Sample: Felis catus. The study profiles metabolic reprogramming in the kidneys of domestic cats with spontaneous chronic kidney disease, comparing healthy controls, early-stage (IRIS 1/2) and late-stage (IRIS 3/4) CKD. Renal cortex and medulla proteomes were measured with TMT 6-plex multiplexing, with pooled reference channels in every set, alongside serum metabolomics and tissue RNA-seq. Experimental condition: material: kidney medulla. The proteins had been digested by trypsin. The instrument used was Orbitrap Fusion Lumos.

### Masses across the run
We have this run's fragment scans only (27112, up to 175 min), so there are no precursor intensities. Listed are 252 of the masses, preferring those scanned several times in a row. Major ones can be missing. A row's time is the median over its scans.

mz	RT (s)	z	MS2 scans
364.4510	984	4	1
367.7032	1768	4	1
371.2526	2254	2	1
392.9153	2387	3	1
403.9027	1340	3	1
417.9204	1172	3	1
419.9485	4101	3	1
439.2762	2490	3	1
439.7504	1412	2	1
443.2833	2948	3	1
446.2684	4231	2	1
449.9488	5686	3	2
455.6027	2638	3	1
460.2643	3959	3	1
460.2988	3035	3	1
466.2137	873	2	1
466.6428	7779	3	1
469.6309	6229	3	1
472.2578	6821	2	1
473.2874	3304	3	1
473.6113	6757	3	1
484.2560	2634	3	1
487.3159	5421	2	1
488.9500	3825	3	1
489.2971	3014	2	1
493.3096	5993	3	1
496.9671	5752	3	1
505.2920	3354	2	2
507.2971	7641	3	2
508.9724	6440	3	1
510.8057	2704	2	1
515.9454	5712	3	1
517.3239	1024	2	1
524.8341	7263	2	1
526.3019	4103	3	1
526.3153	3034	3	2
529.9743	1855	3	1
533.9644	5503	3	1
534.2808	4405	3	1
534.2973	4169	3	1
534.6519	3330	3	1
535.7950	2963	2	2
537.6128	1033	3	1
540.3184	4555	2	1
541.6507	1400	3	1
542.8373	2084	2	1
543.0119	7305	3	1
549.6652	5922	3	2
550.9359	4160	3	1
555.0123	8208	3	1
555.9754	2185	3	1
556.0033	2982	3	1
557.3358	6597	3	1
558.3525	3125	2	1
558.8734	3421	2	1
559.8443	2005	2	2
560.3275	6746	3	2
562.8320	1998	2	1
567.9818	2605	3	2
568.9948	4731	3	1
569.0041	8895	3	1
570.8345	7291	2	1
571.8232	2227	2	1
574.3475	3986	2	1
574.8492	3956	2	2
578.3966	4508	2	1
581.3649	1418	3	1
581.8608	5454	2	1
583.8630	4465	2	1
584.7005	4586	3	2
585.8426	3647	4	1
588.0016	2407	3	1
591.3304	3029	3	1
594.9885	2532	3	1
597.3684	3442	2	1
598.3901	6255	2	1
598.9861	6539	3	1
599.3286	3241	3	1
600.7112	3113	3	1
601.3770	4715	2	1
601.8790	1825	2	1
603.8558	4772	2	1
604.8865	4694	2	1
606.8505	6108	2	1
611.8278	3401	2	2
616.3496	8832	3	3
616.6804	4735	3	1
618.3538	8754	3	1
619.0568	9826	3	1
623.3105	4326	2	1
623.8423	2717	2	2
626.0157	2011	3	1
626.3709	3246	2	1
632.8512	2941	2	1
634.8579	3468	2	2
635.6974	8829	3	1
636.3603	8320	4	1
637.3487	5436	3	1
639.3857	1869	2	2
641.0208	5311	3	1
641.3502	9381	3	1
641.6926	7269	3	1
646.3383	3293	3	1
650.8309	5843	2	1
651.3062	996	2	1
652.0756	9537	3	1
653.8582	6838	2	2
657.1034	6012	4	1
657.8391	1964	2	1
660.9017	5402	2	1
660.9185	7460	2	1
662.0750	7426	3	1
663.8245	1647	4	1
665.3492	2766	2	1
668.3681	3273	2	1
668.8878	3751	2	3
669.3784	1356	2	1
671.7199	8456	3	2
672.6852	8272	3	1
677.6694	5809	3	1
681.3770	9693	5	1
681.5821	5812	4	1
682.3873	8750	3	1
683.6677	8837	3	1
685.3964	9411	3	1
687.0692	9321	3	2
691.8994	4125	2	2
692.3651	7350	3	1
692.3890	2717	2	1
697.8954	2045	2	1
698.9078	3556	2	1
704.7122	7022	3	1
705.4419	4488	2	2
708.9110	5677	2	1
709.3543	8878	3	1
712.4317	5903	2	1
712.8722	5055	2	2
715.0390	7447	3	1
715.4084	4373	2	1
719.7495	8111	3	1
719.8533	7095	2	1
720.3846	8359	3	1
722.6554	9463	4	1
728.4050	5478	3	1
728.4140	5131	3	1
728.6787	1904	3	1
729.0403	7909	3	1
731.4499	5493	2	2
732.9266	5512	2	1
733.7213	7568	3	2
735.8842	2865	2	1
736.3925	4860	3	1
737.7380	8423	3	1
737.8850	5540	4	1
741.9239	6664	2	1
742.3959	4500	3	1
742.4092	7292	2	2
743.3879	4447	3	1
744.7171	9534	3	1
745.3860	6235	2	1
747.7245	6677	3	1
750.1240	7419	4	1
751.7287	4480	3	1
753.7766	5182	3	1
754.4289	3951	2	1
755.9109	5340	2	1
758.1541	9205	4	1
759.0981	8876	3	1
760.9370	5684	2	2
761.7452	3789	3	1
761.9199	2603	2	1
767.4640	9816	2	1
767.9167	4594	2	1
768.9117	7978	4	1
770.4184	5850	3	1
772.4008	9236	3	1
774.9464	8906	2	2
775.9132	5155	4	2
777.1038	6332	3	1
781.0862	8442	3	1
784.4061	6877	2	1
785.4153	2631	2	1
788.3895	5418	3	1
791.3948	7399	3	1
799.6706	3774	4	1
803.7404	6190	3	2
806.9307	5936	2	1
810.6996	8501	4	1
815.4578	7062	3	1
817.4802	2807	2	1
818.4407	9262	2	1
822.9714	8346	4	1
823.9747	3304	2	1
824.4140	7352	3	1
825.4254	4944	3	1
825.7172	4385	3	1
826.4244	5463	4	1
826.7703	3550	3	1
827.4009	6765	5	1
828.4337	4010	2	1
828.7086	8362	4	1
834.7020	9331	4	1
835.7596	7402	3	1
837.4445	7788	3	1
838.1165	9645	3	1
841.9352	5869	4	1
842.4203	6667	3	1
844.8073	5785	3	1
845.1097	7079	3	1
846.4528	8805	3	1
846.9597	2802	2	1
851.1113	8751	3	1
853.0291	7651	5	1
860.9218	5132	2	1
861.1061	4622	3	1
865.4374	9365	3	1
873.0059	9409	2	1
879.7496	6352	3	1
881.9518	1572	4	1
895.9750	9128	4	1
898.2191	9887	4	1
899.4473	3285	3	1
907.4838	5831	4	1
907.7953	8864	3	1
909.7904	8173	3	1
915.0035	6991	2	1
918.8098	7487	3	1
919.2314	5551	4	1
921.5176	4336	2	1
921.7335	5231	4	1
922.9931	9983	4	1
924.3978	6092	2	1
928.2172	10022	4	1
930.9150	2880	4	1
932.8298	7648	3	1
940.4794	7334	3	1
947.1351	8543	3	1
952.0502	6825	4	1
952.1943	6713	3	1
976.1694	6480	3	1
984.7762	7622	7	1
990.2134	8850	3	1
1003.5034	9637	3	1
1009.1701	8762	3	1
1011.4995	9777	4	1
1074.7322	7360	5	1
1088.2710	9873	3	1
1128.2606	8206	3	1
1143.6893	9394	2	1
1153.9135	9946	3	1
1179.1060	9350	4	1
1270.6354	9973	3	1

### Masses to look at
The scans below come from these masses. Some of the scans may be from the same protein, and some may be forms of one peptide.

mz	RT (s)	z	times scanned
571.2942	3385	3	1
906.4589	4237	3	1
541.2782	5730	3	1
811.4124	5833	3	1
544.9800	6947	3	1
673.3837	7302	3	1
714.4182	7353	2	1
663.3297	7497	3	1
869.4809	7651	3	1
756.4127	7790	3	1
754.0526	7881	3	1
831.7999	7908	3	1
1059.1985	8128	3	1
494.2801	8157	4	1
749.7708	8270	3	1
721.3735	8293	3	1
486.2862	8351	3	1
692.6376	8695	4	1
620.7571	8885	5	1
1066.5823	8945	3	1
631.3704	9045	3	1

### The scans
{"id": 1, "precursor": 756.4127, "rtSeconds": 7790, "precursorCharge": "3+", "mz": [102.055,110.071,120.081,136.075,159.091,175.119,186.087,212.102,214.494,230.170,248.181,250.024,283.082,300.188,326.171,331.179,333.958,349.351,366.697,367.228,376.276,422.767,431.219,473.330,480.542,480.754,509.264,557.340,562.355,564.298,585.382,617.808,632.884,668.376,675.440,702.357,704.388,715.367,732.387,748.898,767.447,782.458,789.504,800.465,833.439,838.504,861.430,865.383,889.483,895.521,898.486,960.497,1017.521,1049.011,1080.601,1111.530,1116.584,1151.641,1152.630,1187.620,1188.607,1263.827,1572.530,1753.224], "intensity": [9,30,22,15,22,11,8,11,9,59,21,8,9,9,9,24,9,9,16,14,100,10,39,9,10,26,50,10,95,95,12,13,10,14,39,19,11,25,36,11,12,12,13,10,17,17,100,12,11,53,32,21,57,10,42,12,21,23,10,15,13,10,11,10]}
Fragment annotation: b6 (861.430), y1 (376.276), b3 (564.298), y2 (562.355), whole tag (230.170), b8 (1017.521), y5 (895.521), y7 (1080.601), y3 (675.440), b5 (732.387), b5-NH3 (715.367), y8 (1151.641), imm. W (159.091), b7 (960.497), b9 (1116.584), y4 (838.504), a6 (833.439), imm. Y (136.075), b10 (1187.620), a5 (704.388), int(NP) (212.102), imm. E (102.055), int(GQ) (186.087)
Suggested sequence: (tmt)-GYNPAEVGVAGQGYLWK(tmt)
P(correct): 99%
Protein: Translation initiation factor eIF2B subunit epsilon (EIF2B5, A0ABI7ZZH3)

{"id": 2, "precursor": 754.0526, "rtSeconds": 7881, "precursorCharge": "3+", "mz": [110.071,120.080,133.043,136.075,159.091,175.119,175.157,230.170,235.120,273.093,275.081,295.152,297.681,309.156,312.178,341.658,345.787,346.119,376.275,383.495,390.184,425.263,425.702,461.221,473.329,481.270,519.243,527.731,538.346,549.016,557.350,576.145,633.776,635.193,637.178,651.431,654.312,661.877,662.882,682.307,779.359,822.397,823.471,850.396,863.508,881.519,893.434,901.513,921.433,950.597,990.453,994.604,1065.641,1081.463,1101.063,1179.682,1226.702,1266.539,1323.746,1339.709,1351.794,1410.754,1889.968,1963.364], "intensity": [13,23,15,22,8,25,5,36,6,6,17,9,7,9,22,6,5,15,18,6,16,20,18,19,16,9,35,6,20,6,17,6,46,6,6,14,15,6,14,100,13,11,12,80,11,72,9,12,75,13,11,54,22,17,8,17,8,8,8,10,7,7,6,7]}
Fragment annotation: b3 (682.307), b5 (850.396), b6 (921.433), y7 (881.519), y8 (994.604), whole tag (230.170), b2 (519.243), y1 (175.119), y9 (1065.641), y2 (312.178), imm. Y (136.075), y3 (425.263), y4 (538.346), b7 (1081.463), y10 (1179.682), int(C(cam)N) (275.081), a3 (654.312), int(AC(cam)N) (346.119), imm. C(cam) (133.043), y5 (651.431), imm. H (110.071), b4 (779.359), a5 (822.397), y7-H2O (863.508), y11 (1339.709), a6 (893.434), y2-NH3 (295.152), b9 (1266.539), y12 (1410.754)
Suggested sequence: (tmt)-C(cam)EYPAAC(cam)NALETLLIHR
P(correct): 99%
Protein: Delta-1-pyrroline-5-carboxylate synthase (ALDH18A1, A0ABI7WVH9)

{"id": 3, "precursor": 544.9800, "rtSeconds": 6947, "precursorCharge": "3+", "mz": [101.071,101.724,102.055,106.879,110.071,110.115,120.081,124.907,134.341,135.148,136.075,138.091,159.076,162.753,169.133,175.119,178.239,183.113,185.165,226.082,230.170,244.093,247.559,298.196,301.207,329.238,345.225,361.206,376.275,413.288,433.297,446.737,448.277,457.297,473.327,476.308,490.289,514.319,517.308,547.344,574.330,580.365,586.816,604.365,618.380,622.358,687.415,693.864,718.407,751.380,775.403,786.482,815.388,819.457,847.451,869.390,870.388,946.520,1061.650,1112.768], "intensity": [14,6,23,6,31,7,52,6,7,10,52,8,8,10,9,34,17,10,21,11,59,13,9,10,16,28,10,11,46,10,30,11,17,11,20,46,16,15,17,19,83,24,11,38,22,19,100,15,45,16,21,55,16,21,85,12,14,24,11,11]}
Fragment annotation: y6 (687.415), b5 (847.451), y5 (574.330), whole tag (230.170), y7 (786.482), imm. F (120.081), b2 (476.308), b4 (718.407), b3 (604.365), y1 (175.119), b1 (329.238), b6 (946.520), imm. E (102.055), a5 (819.457), y4 (517.308), imm. Q (101.071), int(NE) (244.093), int(NE-H2O) (226.082), int(GT) (159.076)
Suggested sequence: (tmt)-VFQNEVLGTLQR
P(correct): 99%
Protein: Translation initiation factor eIF2B subunit epsilon (EIF2B5, A0ABI7ZZH3)

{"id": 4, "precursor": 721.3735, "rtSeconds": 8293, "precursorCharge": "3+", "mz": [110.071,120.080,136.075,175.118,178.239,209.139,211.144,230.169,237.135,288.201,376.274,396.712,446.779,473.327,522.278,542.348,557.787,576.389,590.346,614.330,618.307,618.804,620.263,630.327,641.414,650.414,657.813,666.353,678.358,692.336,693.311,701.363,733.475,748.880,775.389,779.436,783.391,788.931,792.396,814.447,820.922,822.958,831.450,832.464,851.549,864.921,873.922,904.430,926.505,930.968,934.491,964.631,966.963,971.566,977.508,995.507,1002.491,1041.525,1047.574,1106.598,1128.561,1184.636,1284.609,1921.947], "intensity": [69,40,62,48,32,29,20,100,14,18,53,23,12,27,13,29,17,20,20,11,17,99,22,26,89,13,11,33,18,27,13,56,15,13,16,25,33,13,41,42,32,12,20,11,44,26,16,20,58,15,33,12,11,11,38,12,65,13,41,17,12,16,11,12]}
Fragment annotation: whole tag (230.169), b9(2+) (618.804), imm. Y (136.075), y7 (926.505), y1 (175.118), b12(2+) (792.396), imm. F (120.080), b12-H2O(2+) (783.391), y5 (666.353), y14(2+) (820.922), b10(2+) (692.336), b13-H2O(2+) (864.921), y6 (779.436), b5(2+) (396.712), b6-NH3 (904.430), b4-H2O (618.307), b5-NH3 (775.389), b13(2+) (873.922), y8 (1041.525), b11(2+) (748.880), b2 (522.278), y9 (1128.561)
Suggested sequence: (tmt)-YEGGRELSDFISYLQR
P(correct): 99%
Protein: Protein disulfide-isomerase (PDIA3, A0ABI8ACP4)

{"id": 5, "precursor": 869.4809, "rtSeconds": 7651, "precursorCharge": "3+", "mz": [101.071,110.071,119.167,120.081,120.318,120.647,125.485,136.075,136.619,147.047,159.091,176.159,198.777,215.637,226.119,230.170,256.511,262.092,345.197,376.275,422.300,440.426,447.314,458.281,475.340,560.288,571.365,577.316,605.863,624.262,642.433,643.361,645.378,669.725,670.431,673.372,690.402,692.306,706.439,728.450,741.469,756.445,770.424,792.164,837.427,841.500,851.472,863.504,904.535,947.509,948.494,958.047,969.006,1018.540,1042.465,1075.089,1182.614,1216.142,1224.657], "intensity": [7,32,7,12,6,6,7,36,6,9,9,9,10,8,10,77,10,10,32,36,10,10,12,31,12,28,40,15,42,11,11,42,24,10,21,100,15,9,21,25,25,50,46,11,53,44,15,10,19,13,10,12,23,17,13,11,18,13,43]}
Fragment annotation: whole tag (230.170), y9(2+) (770.424), y6(2+) (605.863), b3 (571.365), y1 (376.275), imm. Y (136.075), b1 (345.197), b2 (458.281), b5 (741.469), y12(2+) (969.006), b4 (670.431), b6 (904.535), b8 (1182.614), y13(2+) (1018.540), y2 (447.314), y14(2+) (1075.089), a4 (642.433)
Suggested sequence: (tmt)-DLLVAYYDVDYEK(tmt)NAK(tmt)
P(correct): 98%
Protein: Protein disulfide-isomerase (PDIA3, A0ABI8ACP4)

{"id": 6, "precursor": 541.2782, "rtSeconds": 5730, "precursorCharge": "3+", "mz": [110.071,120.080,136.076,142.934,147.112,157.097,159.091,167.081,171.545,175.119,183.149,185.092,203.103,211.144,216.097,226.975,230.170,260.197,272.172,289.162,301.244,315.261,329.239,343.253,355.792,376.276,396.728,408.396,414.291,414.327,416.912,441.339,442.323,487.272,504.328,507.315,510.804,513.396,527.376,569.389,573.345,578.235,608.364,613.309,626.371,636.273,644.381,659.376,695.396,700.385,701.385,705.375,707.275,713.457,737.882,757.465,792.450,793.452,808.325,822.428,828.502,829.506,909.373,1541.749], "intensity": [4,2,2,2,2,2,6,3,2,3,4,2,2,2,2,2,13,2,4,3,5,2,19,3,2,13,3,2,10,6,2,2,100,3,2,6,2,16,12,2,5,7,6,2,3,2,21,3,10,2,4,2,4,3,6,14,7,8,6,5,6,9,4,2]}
Fragment annotation: whole tag (230.170), b3 (527.376), b2 (414.291), y4 (578.235), imm. W (159.091), y6 (808.325), y5 (707.275), y7 (909.373), b1 (343.253), y2 (289.162), y1 (175.119), b4 (713.457), a1 (315.261)
Suggested sequence: (tmt)-IAIWTTEC(cam)ENR
P(correct): 99%
Protein: Eukaryotic translation initiation factor 4E (EIF4E, A0ABI8A062)

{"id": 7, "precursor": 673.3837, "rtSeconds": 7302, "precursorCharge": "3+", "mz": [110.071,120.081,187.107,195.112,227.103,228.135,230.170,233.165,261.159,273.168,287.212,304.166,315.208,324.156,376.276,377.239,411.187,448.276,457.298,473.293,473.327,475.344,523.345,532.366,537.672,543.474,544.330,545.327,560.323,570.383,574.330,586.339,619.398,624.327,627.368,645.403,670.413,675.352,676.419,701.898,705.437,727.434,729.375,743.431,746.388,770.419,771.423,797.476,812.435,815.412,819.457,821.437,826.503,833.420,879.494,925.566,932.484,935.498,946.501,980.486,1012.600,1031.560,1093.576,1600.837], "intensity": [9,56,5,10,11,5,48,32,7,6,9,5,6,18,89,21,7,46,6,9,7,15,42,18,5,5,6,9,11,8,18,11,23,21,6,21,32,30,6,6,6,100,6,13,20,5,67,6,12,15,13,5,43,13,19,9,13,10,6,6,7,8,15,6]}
Fragment annotation: y4 (727.434), y1 (376.276), imm. F (120.081), whole tag (230.170), y5 (826.503), y2 (523.345), y3 (670.413), a2 (233.165), int(SDK(tmt)D) (675.352), y12(2+) (879.494), b8 (1093.576), int(SDK(tmt)) (560.323), b6 (935.498), int(DK(tmt)) (473.293), y6 (925.566), b2 (261.159), y7 (1012.600), int(K(tmt)DA) (544.330), int(SV) (187.107), int(VGF) (304.166)
Suggested sequence: FISDK(tmt)DASVVGFFK(tmt)
P(correct): 99%
Protein: Protein disulfide-isomerase (PDIA3, A0ABI8ACP4)

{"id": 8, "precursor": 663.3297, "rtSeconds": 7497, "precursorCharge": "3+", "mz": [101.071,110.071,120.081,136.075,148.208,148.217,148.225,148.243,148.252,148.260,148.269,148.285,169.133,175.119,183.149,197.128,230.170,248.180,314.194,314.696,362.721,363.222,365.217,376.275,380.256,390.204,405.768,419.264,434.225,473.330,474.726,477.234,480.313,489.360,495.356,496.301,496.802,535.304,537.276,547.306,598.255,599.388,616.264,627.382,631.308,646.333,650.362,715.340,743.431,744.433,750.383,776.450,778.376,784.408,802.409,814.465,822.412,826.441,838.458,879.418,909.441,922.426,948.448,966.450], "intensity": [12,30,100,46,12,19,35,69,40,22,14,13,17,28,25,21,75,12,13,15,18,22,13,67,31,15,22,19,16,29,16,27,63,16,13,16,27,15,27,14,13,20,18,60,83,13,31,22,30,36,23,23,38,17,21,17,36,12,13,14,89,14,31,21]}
Fragment annotation: imm. F (120.081), y8 (909.441), b4 (631.308), whole tag (230.170), b5 (778.376), y7 (822.412), y5 (650.362), b7-H2O (948.448), y1 (175.119), b2 (477.234), y4 (537.276), a5 (750.383), b7 (966.450), b1 (390.204), b6 (879.418)
Suggested sequence: (tmt)-C(cam)SPGFTSLSGDIFTNR
P(correct): 99%
Protein: Adhesion G protein-coupled receptor E5 (ADGRE1, A0ABI8AS67)

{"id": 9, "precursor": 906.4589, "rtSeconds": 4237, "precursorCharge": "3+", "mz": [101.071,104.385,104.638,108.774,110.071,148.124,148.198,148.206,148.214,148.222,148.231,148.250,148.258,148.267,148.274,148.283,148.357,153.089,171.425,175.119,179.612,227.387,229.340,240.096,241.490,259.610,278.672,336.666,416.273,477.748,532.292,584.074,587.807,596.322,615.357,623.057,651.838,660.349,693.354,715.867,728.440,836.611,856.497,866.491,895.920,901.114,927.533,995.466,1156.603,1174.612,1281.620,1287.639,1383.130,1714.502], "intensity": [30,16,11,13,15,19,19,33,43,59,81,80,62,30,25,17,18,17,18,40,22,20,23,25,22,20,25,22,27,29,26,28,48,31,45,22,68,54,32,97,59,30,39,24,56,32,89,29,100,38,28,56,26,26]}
Fragment annotation: y10 (1156.603), b10(2+) (715.867), y8 (927.533), b9(2+) (651.838), y6 (728.440), y11 (1287.639), b13(2+) (895.920), b8(2+) (587.807), y5 (615.357), y1 (175.119), y7 (856.497), b8 (1174.612), imm. Q (101.071), b15(2+) (995.466)
Suggested sequence: (tmt)-EREMVATQQQMNDAQLALQQR
P(correct): 90%
Protein: NADH dehydrogenase [ubiquinone] 1 beta subcomplex subunit 7 (NDUFB7, A0ABI8AS26)

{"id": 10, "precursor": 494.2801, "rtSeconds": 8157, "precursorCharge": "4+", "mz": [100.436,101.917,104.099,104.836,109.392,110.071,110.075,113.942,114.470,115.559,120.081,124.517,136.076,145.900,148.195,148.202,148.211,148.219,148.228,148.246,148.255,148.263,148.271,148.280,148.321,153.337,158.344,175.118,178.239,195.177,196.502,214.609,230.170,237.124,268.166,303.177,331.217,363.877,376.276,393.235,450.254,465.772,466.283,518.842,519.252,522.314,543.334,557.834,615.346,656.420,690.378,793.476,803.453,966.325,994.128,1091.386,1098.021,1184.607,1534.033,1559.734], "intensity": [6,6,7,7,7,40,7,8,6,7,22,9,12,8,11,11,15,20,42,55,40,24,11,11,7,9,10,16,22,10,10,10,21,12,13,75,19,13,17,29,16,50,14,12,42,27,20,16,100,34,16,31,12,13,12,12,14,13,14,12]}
Fragment annotation: b9(2+) (615.346), y2 (303.177), b6(2+) (465.772), y4 (519.252), imm. H (110.071), b4 (656.420), b5 (793.476), b7(2+) (522.314), whole tag (230.170), b3 (543.334), b8(2+) (557.834), y1 (175.118)
Suggested sequence: (tmt)-AEIIHHLADLLTDQR
P(correct): 99%
Protein: Delta-1-pyrroline-5-carboxylate synthase (ALDH18A1, A0ABI7WVH9)

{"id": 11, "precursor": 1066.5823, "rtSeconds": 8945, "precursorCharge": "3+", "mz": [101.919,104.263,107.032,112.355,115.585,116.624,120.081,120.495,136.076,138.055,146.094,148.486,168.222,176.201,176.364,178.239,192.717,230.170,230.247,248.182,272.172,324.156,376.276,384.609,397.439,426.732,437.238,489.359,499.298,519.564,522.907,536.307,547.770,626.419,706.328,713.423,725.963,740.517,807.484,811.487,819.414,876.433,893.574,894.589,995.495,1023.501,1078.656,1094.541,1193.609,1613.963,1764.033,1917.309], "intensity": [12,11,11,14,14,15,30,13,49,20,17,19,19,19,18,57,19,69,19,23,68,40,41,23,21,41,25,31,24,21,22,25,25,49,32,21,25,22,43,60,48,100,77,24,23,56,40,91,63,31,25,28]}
Fragment annotation: b6 (876.433), b8 (1094.541), y6 (893.574), whole tag (230.170), b9 (1193.609), b7 (1023.501), y3 (626.419), imm. Y (136.076), b5 (819.414), y13(2+) (807.484), y1 (376.276), y8 (1078.656), int(PPE) (324.156), b4 (706.328), y13 (1613.963), y2 (489.359), imm. F (120.081), int(PPELV) (536.307), int(PPEL) (437.238)
Suggested sequence: (tmt)-DMETIGFAVYEVPPELVGQPAVHLK(tmt)
P(correct): 99%
Protein: Calpain-1 catalytic subunit (IARS1, A0ABI7ZY33)

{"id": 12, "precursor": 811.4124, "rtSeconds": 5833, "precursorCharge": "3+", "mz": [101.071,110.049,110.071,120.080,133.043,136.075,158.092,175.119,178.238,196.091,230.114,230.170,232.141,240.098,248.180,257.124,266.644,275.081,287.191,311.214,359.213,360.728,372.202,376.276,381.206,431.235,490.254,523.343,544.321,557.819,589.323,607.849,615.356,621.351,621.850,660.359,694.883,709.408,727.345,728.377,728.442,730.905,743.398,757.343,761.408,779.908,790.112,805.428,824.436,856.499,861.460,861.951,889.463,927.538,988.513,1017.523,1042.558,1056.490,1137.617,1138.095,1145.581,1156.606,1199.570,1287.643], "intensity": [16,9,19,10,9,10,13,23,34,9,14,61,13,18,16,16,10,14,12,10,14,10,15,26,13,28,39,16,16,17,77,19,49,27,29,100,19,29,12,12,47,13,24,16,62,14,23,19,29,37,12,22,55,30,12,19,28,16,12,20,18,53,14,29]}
Compared with scan 9, the neutral mass is about 285.14 Da lighter. Shared peaks include scan 9's y1, y5, y6, y7, y8, y10 and y11. Moved by the same mass: that scan's b8 to 889.463 (b6 here).
Fragment annotation: b4 (660.359), b3 (589.323), b5 (761.408), whole tag (230.170), b6 (889.463), y10 (1156.606), y5 (615.356), y6 (728.442), b2 (490.254), y7 (856.499), y8 (927.538), y11 (1287.643), y9 (1042.558), y3 (431.235), b5-H2O (743.398), y1 (175.119), b7 (1017.523), b8 (1145.581), imm. Q (101.071), int(QQ) (257.124), y4 (544.321), b1 (359.213), int(TQ) (230.114), y1-NH3 (158.092)
Suggested sequence: (tmt)-EMVATQQQMNDAQLALQQR
P(correct): 99%
Protein: NADH dehydrogenase [ubiquinone] 1 beta subcomplex subunit 7 (NDUFB7, A0ABI8AS26)

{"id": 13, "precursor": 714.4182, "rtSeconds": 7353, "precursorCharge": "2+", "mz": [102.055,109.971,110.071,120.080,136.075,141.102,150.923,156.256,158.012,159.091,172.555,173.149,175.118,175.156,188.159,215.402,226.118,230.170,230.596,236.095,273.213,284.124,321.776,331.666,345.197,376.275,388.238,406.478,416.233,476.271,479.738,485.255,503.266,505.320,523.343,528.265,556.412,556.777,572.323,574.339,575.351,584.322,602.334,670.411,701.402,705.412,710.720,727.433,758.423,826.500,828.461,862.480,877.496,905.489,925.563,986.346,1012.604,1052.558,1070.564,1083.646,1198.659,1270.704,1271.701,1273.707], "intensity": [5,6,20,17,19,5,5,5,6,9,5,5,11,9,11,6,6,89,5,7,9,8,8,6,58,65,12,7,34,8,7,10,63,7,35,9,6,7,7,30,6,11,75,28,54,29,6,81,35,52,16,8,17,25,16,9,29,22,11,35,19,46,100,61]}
Against scan 7, the neutral mass is about 590.31 Da lighter. The peaks in common include that scan's y1, y2, y3, y4, y5, y6 and y7. Moved by the same mass: that scan's b6 to 345.197 (b1 here), b8 to 503.266 (b3 here).
Fragment annotation: whole tag (230.170), y4 (727.433), b4 (602.334), y1 (376.275), b3 (503.266), b1 (345.197), b5 (701.402), y5 (826.500), b6 (758.423), y2 (523.343), y8 (1083.646), b2 (416.233), a4 (574.339), precursor-H2O(2+) (705.412), y7 (1012.604), y3 (670.411), b7 (905.489), b8 (1052.558), a7 (877.496), imm. F (120.080), y6 (925.563), a2 (388.238), b4-H2O (584.322), b3-H2O (485.255)
Suggested sequence: (tmt)-DASVVGFFK(tmt)
P(correct): 99%
Protein: Protein disulfide-isomerase (PDIA3, A0ABI8ACP4)

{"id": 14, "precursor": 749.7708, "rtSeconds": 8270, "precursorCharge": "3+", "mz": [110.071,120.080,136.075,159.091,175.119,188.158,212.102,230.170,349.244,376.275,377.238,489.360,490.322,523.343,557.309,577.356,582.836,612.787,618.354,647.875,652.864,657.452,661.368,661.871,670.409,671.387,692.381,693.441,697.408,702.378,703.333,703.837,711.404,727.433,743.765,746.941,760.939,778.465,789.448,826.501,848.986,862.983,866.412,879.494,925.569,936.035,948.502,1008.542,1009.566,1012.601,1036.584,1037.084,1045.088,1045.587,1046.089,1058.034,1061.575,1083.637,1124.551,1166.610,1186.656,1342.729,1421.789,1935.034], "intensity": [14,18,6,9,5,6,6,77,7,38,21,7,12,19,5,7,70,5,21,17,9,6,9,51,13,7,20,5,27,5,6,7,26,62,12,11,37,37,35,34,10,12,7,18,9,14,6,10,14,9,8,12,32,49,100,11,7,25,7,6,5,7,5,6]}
Relative to scan 7, this peptide measures about 229.16 Da heavier. The peaks in common include scan 7's y1, y2, y3, y4, y5, y6, y7 and y12(2+). Moved by the same mass: that scan's b2 to 490.322.
Fragment annotation: whole tag (230.170), b6(2+) (582.836), y4 (727.433), b8(2+) (661.871), y1 (376.275), y10(2+) (778.465), b10(2+) (760.939), b11(2+) (789.448), y5 (826.501), b9(2+) (711.404), y8 (1083.637), b1 (377.238), b7(2+) (618.354), b4 (692.381), y2 (523.343), y12(2+) (879.494), imm. F (120.080), y13(2+) (936.035), y3 (670.409), precursor-H2O(3+) (743.765), b2 (490.322), b12(2+) (862.983), y6 (925.569), b8-H2O(2+) (652.864), y7 (1012.601), b3 (577.356), a1 (349.244), b9 (1421.789)
Suggested sequence: (tmt)-FISDK(tmt)DASVVGFFK(tmt)
P(correct): 99%
Protein: Protein disulfide-isomerase (PDIA3, A0ABI8ACP4)

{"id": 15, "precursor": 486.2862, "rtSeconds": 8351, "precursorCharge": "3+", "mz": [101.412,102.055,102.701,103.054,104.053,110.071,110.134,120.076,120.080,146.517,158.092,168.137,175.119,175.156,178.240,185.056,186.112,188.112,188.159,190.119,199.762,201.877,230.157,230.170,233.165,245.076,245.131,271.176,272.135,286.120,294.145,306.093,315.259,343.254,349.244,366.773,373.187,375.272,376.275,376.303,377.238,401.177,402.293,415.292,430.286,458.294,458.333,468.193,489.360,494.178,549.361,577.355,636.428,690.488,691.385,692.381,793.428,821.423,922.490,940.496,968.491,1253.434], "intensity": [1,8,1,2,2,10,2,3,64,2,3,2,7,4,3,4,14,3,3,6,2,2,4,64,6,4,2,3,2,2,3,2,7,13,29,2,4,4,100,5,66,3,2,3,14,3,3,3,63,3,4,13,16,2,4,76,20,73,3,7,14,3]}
Fragment annotation: y1 (376.275), b4 (692.381), b5 (821.423), imm. F (120.080), whole tag (230.170), y2 (489.360), a5 (793.428), y3 (636.428), b6 (968.491), b2 (430.286), b1 (343.254), b3 (577.355), imm. E (102.055), a6 (940.496), a1 (315.259), int(DE) (245.076), a3 (549.361), a2 (402.293)
Suggested sequence: (tmt)-ISFDEFIK(tmt)
P(correct): 99%
Protein: Lymphocyte cytosolic protein 1 (LCP1, A0ABI7ZKA3)

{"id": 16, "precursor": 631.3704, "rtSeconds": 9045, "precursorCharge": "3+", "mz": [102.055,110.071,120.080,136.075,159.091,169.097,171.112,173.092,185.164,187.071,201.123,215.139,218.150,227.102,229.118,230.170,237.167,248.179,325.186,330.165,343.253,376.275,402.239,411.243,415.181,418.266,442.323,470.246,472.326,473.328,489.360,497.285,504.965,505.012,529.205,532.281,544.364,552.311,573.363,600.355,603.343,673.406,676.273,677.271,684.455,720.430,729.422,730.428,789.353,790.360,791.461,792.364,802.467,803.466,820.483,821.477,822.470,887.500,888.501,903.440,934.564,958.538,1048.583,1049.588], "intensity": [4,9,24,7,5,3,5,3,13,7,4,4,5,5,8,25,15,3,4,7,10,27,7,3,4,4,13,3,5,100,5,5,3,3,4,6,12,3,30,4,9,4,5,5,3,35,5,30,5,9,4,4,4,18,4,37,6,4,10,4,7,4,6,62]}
Fragment annotation: y2 (473.328), b7 (1049.588), b5 (821.477), b4 (720.430), b3 (573.363), y5 (730.428), y1 (376.275), whole tag (230.170), imm. F (120.080), b5-H2O (803.466), y2(2+) (237.167), b2 (442.323), y3 (544.364), b1 (343.253), int(ID) (229.118), int(GE) (187.071), int(TID) (330.165), b6 (934.564), int(IG) (171.112), int(ID-CO) (201.123), int(DIGE) (415.181), y4 (673.406), imm. E (102.055), int(TI) (215.139), y7 (958.538), int(AP) (169.097)
Suggested sequence: (tmt)-IVMFTIDIGEAPK(tmt)
P(correct): 99%
Protein: GOLD domain-containing protein (TMED2, A0ABI7ZN30)

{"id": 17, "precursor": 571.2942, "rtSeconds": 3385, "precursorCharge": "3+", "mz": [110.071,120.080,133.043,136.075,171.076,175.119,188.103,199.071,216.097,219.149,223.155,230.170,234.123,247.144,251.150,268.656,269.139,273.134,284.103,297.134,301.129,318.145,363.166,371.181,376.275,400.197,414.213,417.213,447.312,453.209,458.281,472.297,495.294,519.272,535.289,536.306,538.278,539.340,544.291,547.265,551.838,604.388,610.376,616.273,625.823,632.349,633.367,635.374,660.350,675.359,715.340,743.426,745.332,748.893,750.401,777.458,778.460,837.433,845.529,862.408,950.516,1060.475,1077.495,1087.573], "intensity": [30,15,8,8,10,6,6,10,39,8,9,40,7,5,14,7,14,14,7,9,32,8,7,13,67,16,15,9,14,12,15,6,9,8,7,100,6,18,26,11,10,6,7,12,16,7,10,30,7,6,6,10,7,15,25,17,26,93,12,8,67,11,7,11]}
Fragment annotation: y2 (536.306), y5 (837.433), y1 (376.275), y6 (950.516), whole tag (230.170), b2 (216.097), int(YH) (301.129), y3 (635.374), imm. H (110.071), y7(2+) (544.291), y4 (750.401), y8(2+) (625.823), int(VYH) (400.197), imm. F (120.080), int(YHL) (414.213), y10(2+) (748.893), int(YH-CO) (273.134), int(HL) (251.150), int(HLSD) (453.209), int(FVYH) (547.265), y7 (1087.573), b9-NH3 (1060.475), b2-NH3 (199.071), int(HL-CO) (223.155), imm. Y (136.075), int(FV-CO) (219.149), imm. C(cam) (133.043), y2(2+) (268.656), b9 (1077.495), b3 (363.166), y7-H2O(2+) (535.289), b6-NH3 (745.332), a2 (188.103), y9(2+) (675.359), int(FV) (247.144)
Suggested sequence: TNFVYHLSDVC(cam)K(tmt)
P(correct): 99%
Protein: Joining chain of multimeric IgA and IgM (AK6, A0ABI7X8W1)

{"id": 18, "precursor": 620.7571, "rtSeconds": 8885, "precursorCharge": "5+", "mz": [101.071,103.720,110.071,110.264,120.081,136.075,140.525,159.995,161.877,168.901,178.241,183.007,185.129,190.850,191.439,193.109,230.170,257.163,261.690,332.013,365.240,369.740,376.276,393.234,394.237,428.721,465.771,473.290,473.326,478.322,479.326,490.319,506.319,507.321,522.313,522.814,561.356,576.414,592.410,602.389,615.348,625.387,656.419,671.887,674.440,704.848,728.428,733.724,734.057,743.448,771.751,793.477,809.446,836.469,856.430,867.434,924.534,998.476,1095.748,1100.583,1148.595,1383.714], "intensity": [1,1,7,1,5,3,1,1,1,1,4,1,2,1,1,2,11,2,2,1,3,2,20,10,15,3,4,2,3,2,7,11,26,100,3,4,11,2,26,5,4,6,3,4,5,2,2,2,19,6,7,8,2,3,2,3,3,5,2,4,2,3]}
Relative to scan 10, this peptide measures about 1125.66 Da heavier. Recurring here: that scan's b4, b5, b6(2+), b7(2+) and b9(2+).
Fragment annotation: y7-H2O(2+) (506.319), y1 (376.276), b17(3+) (734.057), y2 (490.319), whole tag (230.170), y3 (561.356), b5 (793.477), b18(3+) (771.751), imm. H (110.071), y4 (674.440), b6(2+) (465.771), b10(2+) (671.887), b17(2+) (1100.583), b7(2+) 13C (522.814), b9(2+) (615.348), b4 (656.419), b13(2+) (836.469), b7(2+) (522.313), b11(2+) (728.428), b19(3+) (809.446), y2-NH3 (473.290), imm. Q (101.071)
Suggested sequence: (tmt)-AEIIHHLADLLTDQRDEILLANK(tmt)
P(correct): 99%
Protein: Delta-1-pyrroline-5-carboxylate synthase (ALDH18A1, A0ABI7WVH9)

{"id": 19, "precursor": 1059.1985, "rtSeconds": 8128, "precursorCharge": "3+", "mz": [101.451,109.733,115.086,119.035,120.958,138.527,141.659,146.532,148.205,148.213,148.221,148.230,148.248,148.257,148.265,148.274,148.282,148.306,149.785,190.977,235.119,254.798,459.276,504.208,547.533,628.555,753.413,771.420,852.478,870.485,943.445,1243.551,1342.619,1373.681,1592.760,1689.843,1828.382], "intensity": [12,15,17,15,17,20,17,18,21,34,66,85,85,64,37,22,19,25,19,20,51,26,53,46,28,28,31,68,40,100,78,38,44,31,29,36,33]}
Fragment annotation: b6 (870.485), y7 (943.445), b5 (771.420), b2 (459.276), int(PYQD) (504.208), y11 (1342.619), b6-H2O (852.478), y10 (1243.551), b5-H2O (753.413), b10 (1373.681), y13 (1592.760)
Suggested sequence: (tmt)-QTPQSVPYQDLPHLVNADGQYLFC(cam)R
P(correct): 90%
Protein: Serine aminopeptidase S33 domain-containing protein (MGLL, A0ABI7WSU9)

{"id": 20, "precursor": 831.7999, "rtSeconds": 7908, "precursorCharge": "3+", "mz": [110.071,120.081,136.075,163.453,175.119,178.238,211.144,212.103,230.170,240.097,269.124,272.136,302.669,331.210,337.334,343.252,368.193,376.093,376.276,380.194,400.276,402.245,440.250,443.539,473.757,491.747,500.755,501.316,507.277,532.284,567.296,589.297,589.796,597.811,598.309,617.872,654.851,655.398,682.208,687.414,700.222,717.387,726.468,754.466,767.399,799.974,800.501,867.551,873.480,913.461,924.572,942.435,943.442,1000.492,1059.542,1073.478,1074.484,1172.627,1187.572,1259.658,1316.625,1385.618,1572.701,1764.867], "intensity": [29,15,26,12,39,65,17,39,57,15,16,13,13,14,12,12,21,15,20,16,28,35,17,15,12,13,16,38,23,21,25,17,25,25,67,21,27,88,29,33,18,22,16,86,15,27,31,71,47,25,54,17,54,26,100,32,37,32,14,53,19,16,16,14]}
Fragment annotation: y11 (1059.542), b5 (655.398), b6 (754.466), b7 (867.551), whole tag (230.170), b8 (924.572), y13 (1259.658), y9 (873.480), y1 (175.119), y12 (1172.627), b2 (400.276), y7 (717.387), int(GPNV) (368.193), a6 (726.468), int(GPN) (269.124), y3 (331.210)
Suggested sequence: (tmt)-VAPSAVLGPNVSIGEGVTVGEGVR
P(correct): 99%
Protein: GDP-mannose pyrophosphorylase A (GMPPA, A0ABI7ZGH5)

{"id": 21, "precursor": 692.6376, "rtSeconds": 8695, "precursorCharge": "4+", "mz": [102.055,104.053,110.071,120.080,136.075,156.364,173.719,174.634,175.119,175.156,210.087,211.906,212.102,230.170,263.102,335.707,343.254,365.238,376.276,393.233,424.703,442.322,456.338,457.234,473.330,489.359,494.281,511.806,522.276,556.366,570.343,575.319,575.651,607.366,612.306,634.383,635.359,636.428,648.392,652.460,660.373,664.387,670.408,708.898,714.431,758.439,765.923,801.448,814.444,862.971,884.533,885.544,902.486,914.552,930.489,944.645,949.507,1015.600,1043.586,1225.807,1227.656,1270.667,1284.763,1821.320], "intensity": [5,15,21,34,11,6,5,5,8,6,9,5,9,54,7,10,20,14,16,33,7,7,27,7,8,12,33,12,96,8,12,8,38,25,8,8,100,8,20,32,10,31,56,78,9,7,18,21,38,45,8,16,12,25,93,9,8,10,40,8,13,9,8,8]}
Fragment annotation: y10(2+) (708.898), whole tag (230.170), y13(2+) (862.971), y13(3+) (575.651), y12(2+) (814.444), imm. F (120.080), b4 (652.460), b2 (456.338), b6 (914.552), b1 (343.254), y11(2+) (765.923), y9(2+) (660.373), y1 (175.119), imm. E (102.055)
Suggested sequence: (tmt)-ILPVFDEPPNPTDVEETLK(tmt)R
P(correct): 99%
Protein: Tropomodulin 3 (TMOD3, A0ABI7ZNA3)

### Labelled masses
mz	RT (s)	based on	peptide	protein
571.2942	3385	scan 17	TNFVYHLSDVC(cam)K(tmt)	AK6
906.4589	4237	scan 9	(tmt)-EREMVATQQQMNDAQLALQQR	NDUFB7
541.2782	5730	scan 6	(tmt)-IAIWTTEC(cam)ENR	EIF4E
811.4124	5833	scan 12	(tmt)-EMVATQQQMNDAQLALQQR	NDUFB7
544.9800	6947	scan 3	(tmt)-VFQNEVLGTLQR	EIF2B5
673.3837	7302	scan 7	FISDK(tmt)DASVVGFFK(tmt)	PDIA3
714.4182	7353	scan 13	(tmt)-DASVVGFFK(tmt)	PDIA3
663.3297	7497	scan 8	(tmt)-C(cam)SPGFTSLSGDIFTNR	ADGRE1
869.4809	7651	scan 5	(tmt)-DLLVAYYDVDYEK(tmt)NAK(tmt)	PDIA3
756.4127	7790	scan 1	(tmt)-GYNPAEVGVAGQGYLWK(tmt)	EIF2B5
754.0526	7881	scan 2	(tmt)-C(cam)EYPAAC(cam)NALETLLIHR	ALDH18A1
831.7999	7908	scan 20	(tmt)-VAPSAVLGPNVSIGEGVTVGEGVR	GMPPA
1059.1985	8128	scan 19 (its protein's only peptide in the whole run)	(tmt)-QTPQSVPYQDLPHLVNADGQYLFC(cam)R	MGLL (rests on one peptide)
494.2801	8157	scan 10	(tmt)-AEIIHHLADLLTDQR	ALDH18A1
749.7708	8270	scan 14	(tmt)-FISDK(tmt)DASVVGFFK(tmt)	PDIA3
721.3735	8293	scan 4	(tmt)-YEGGRELSDFISYLQR	PDIA3
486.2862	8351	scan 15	(tmt)-ISFDEFIK(tmt)	LCP1
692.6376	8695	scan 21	(tmt)-ILPVFDEPPNPTDVEETLK(tmt)R	TMOD3
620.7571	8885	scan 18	(tmt)-AEIIHHLADLLTDQRDEILLANK(tmt)	ALDH18A1
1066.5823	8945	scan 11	(tmt)-DMETIGFAVYEVPPELVGQPAVHLK(tmt)	IARS1
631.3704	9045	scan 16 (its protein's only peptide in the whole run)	(tmt)-IVMFTIDIGEAPK(tmt)	TMED2 (rests on one peptide)

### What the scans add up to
- Scans 1 and 3: 2 peptides of Translation initiation factor eIF2B subunit epsilon (EIF2B5, A0ABI7ZZH3). These scans cover residues 482-498 and 552-563 of its 732 residues.
- Scans 2, 10 and 18: 3 peptides of Delta-1-pyrroline-5-carboxylate synthase (ALDH18A1, A0ABI7WVH9). These scans cover residues 388-410 and 608-624 of its 797 residues.
- Scans 4, 5, 7, 13 and 14: 4 peptides of Protein disulfide-isomerase (PDIA3, A0ABI8ACP4). These scans cover residues 148-161, 259-274 and 467-482 of its 505 residues.
- Scans 9 and 12: 2 peptides of NADH dehydrogenase [ubiquinone] 1 beta subcomplex subunit 7 (NDUFB7, A0ABI8AS26). These scans cover residues 36-56 of its 128 residues.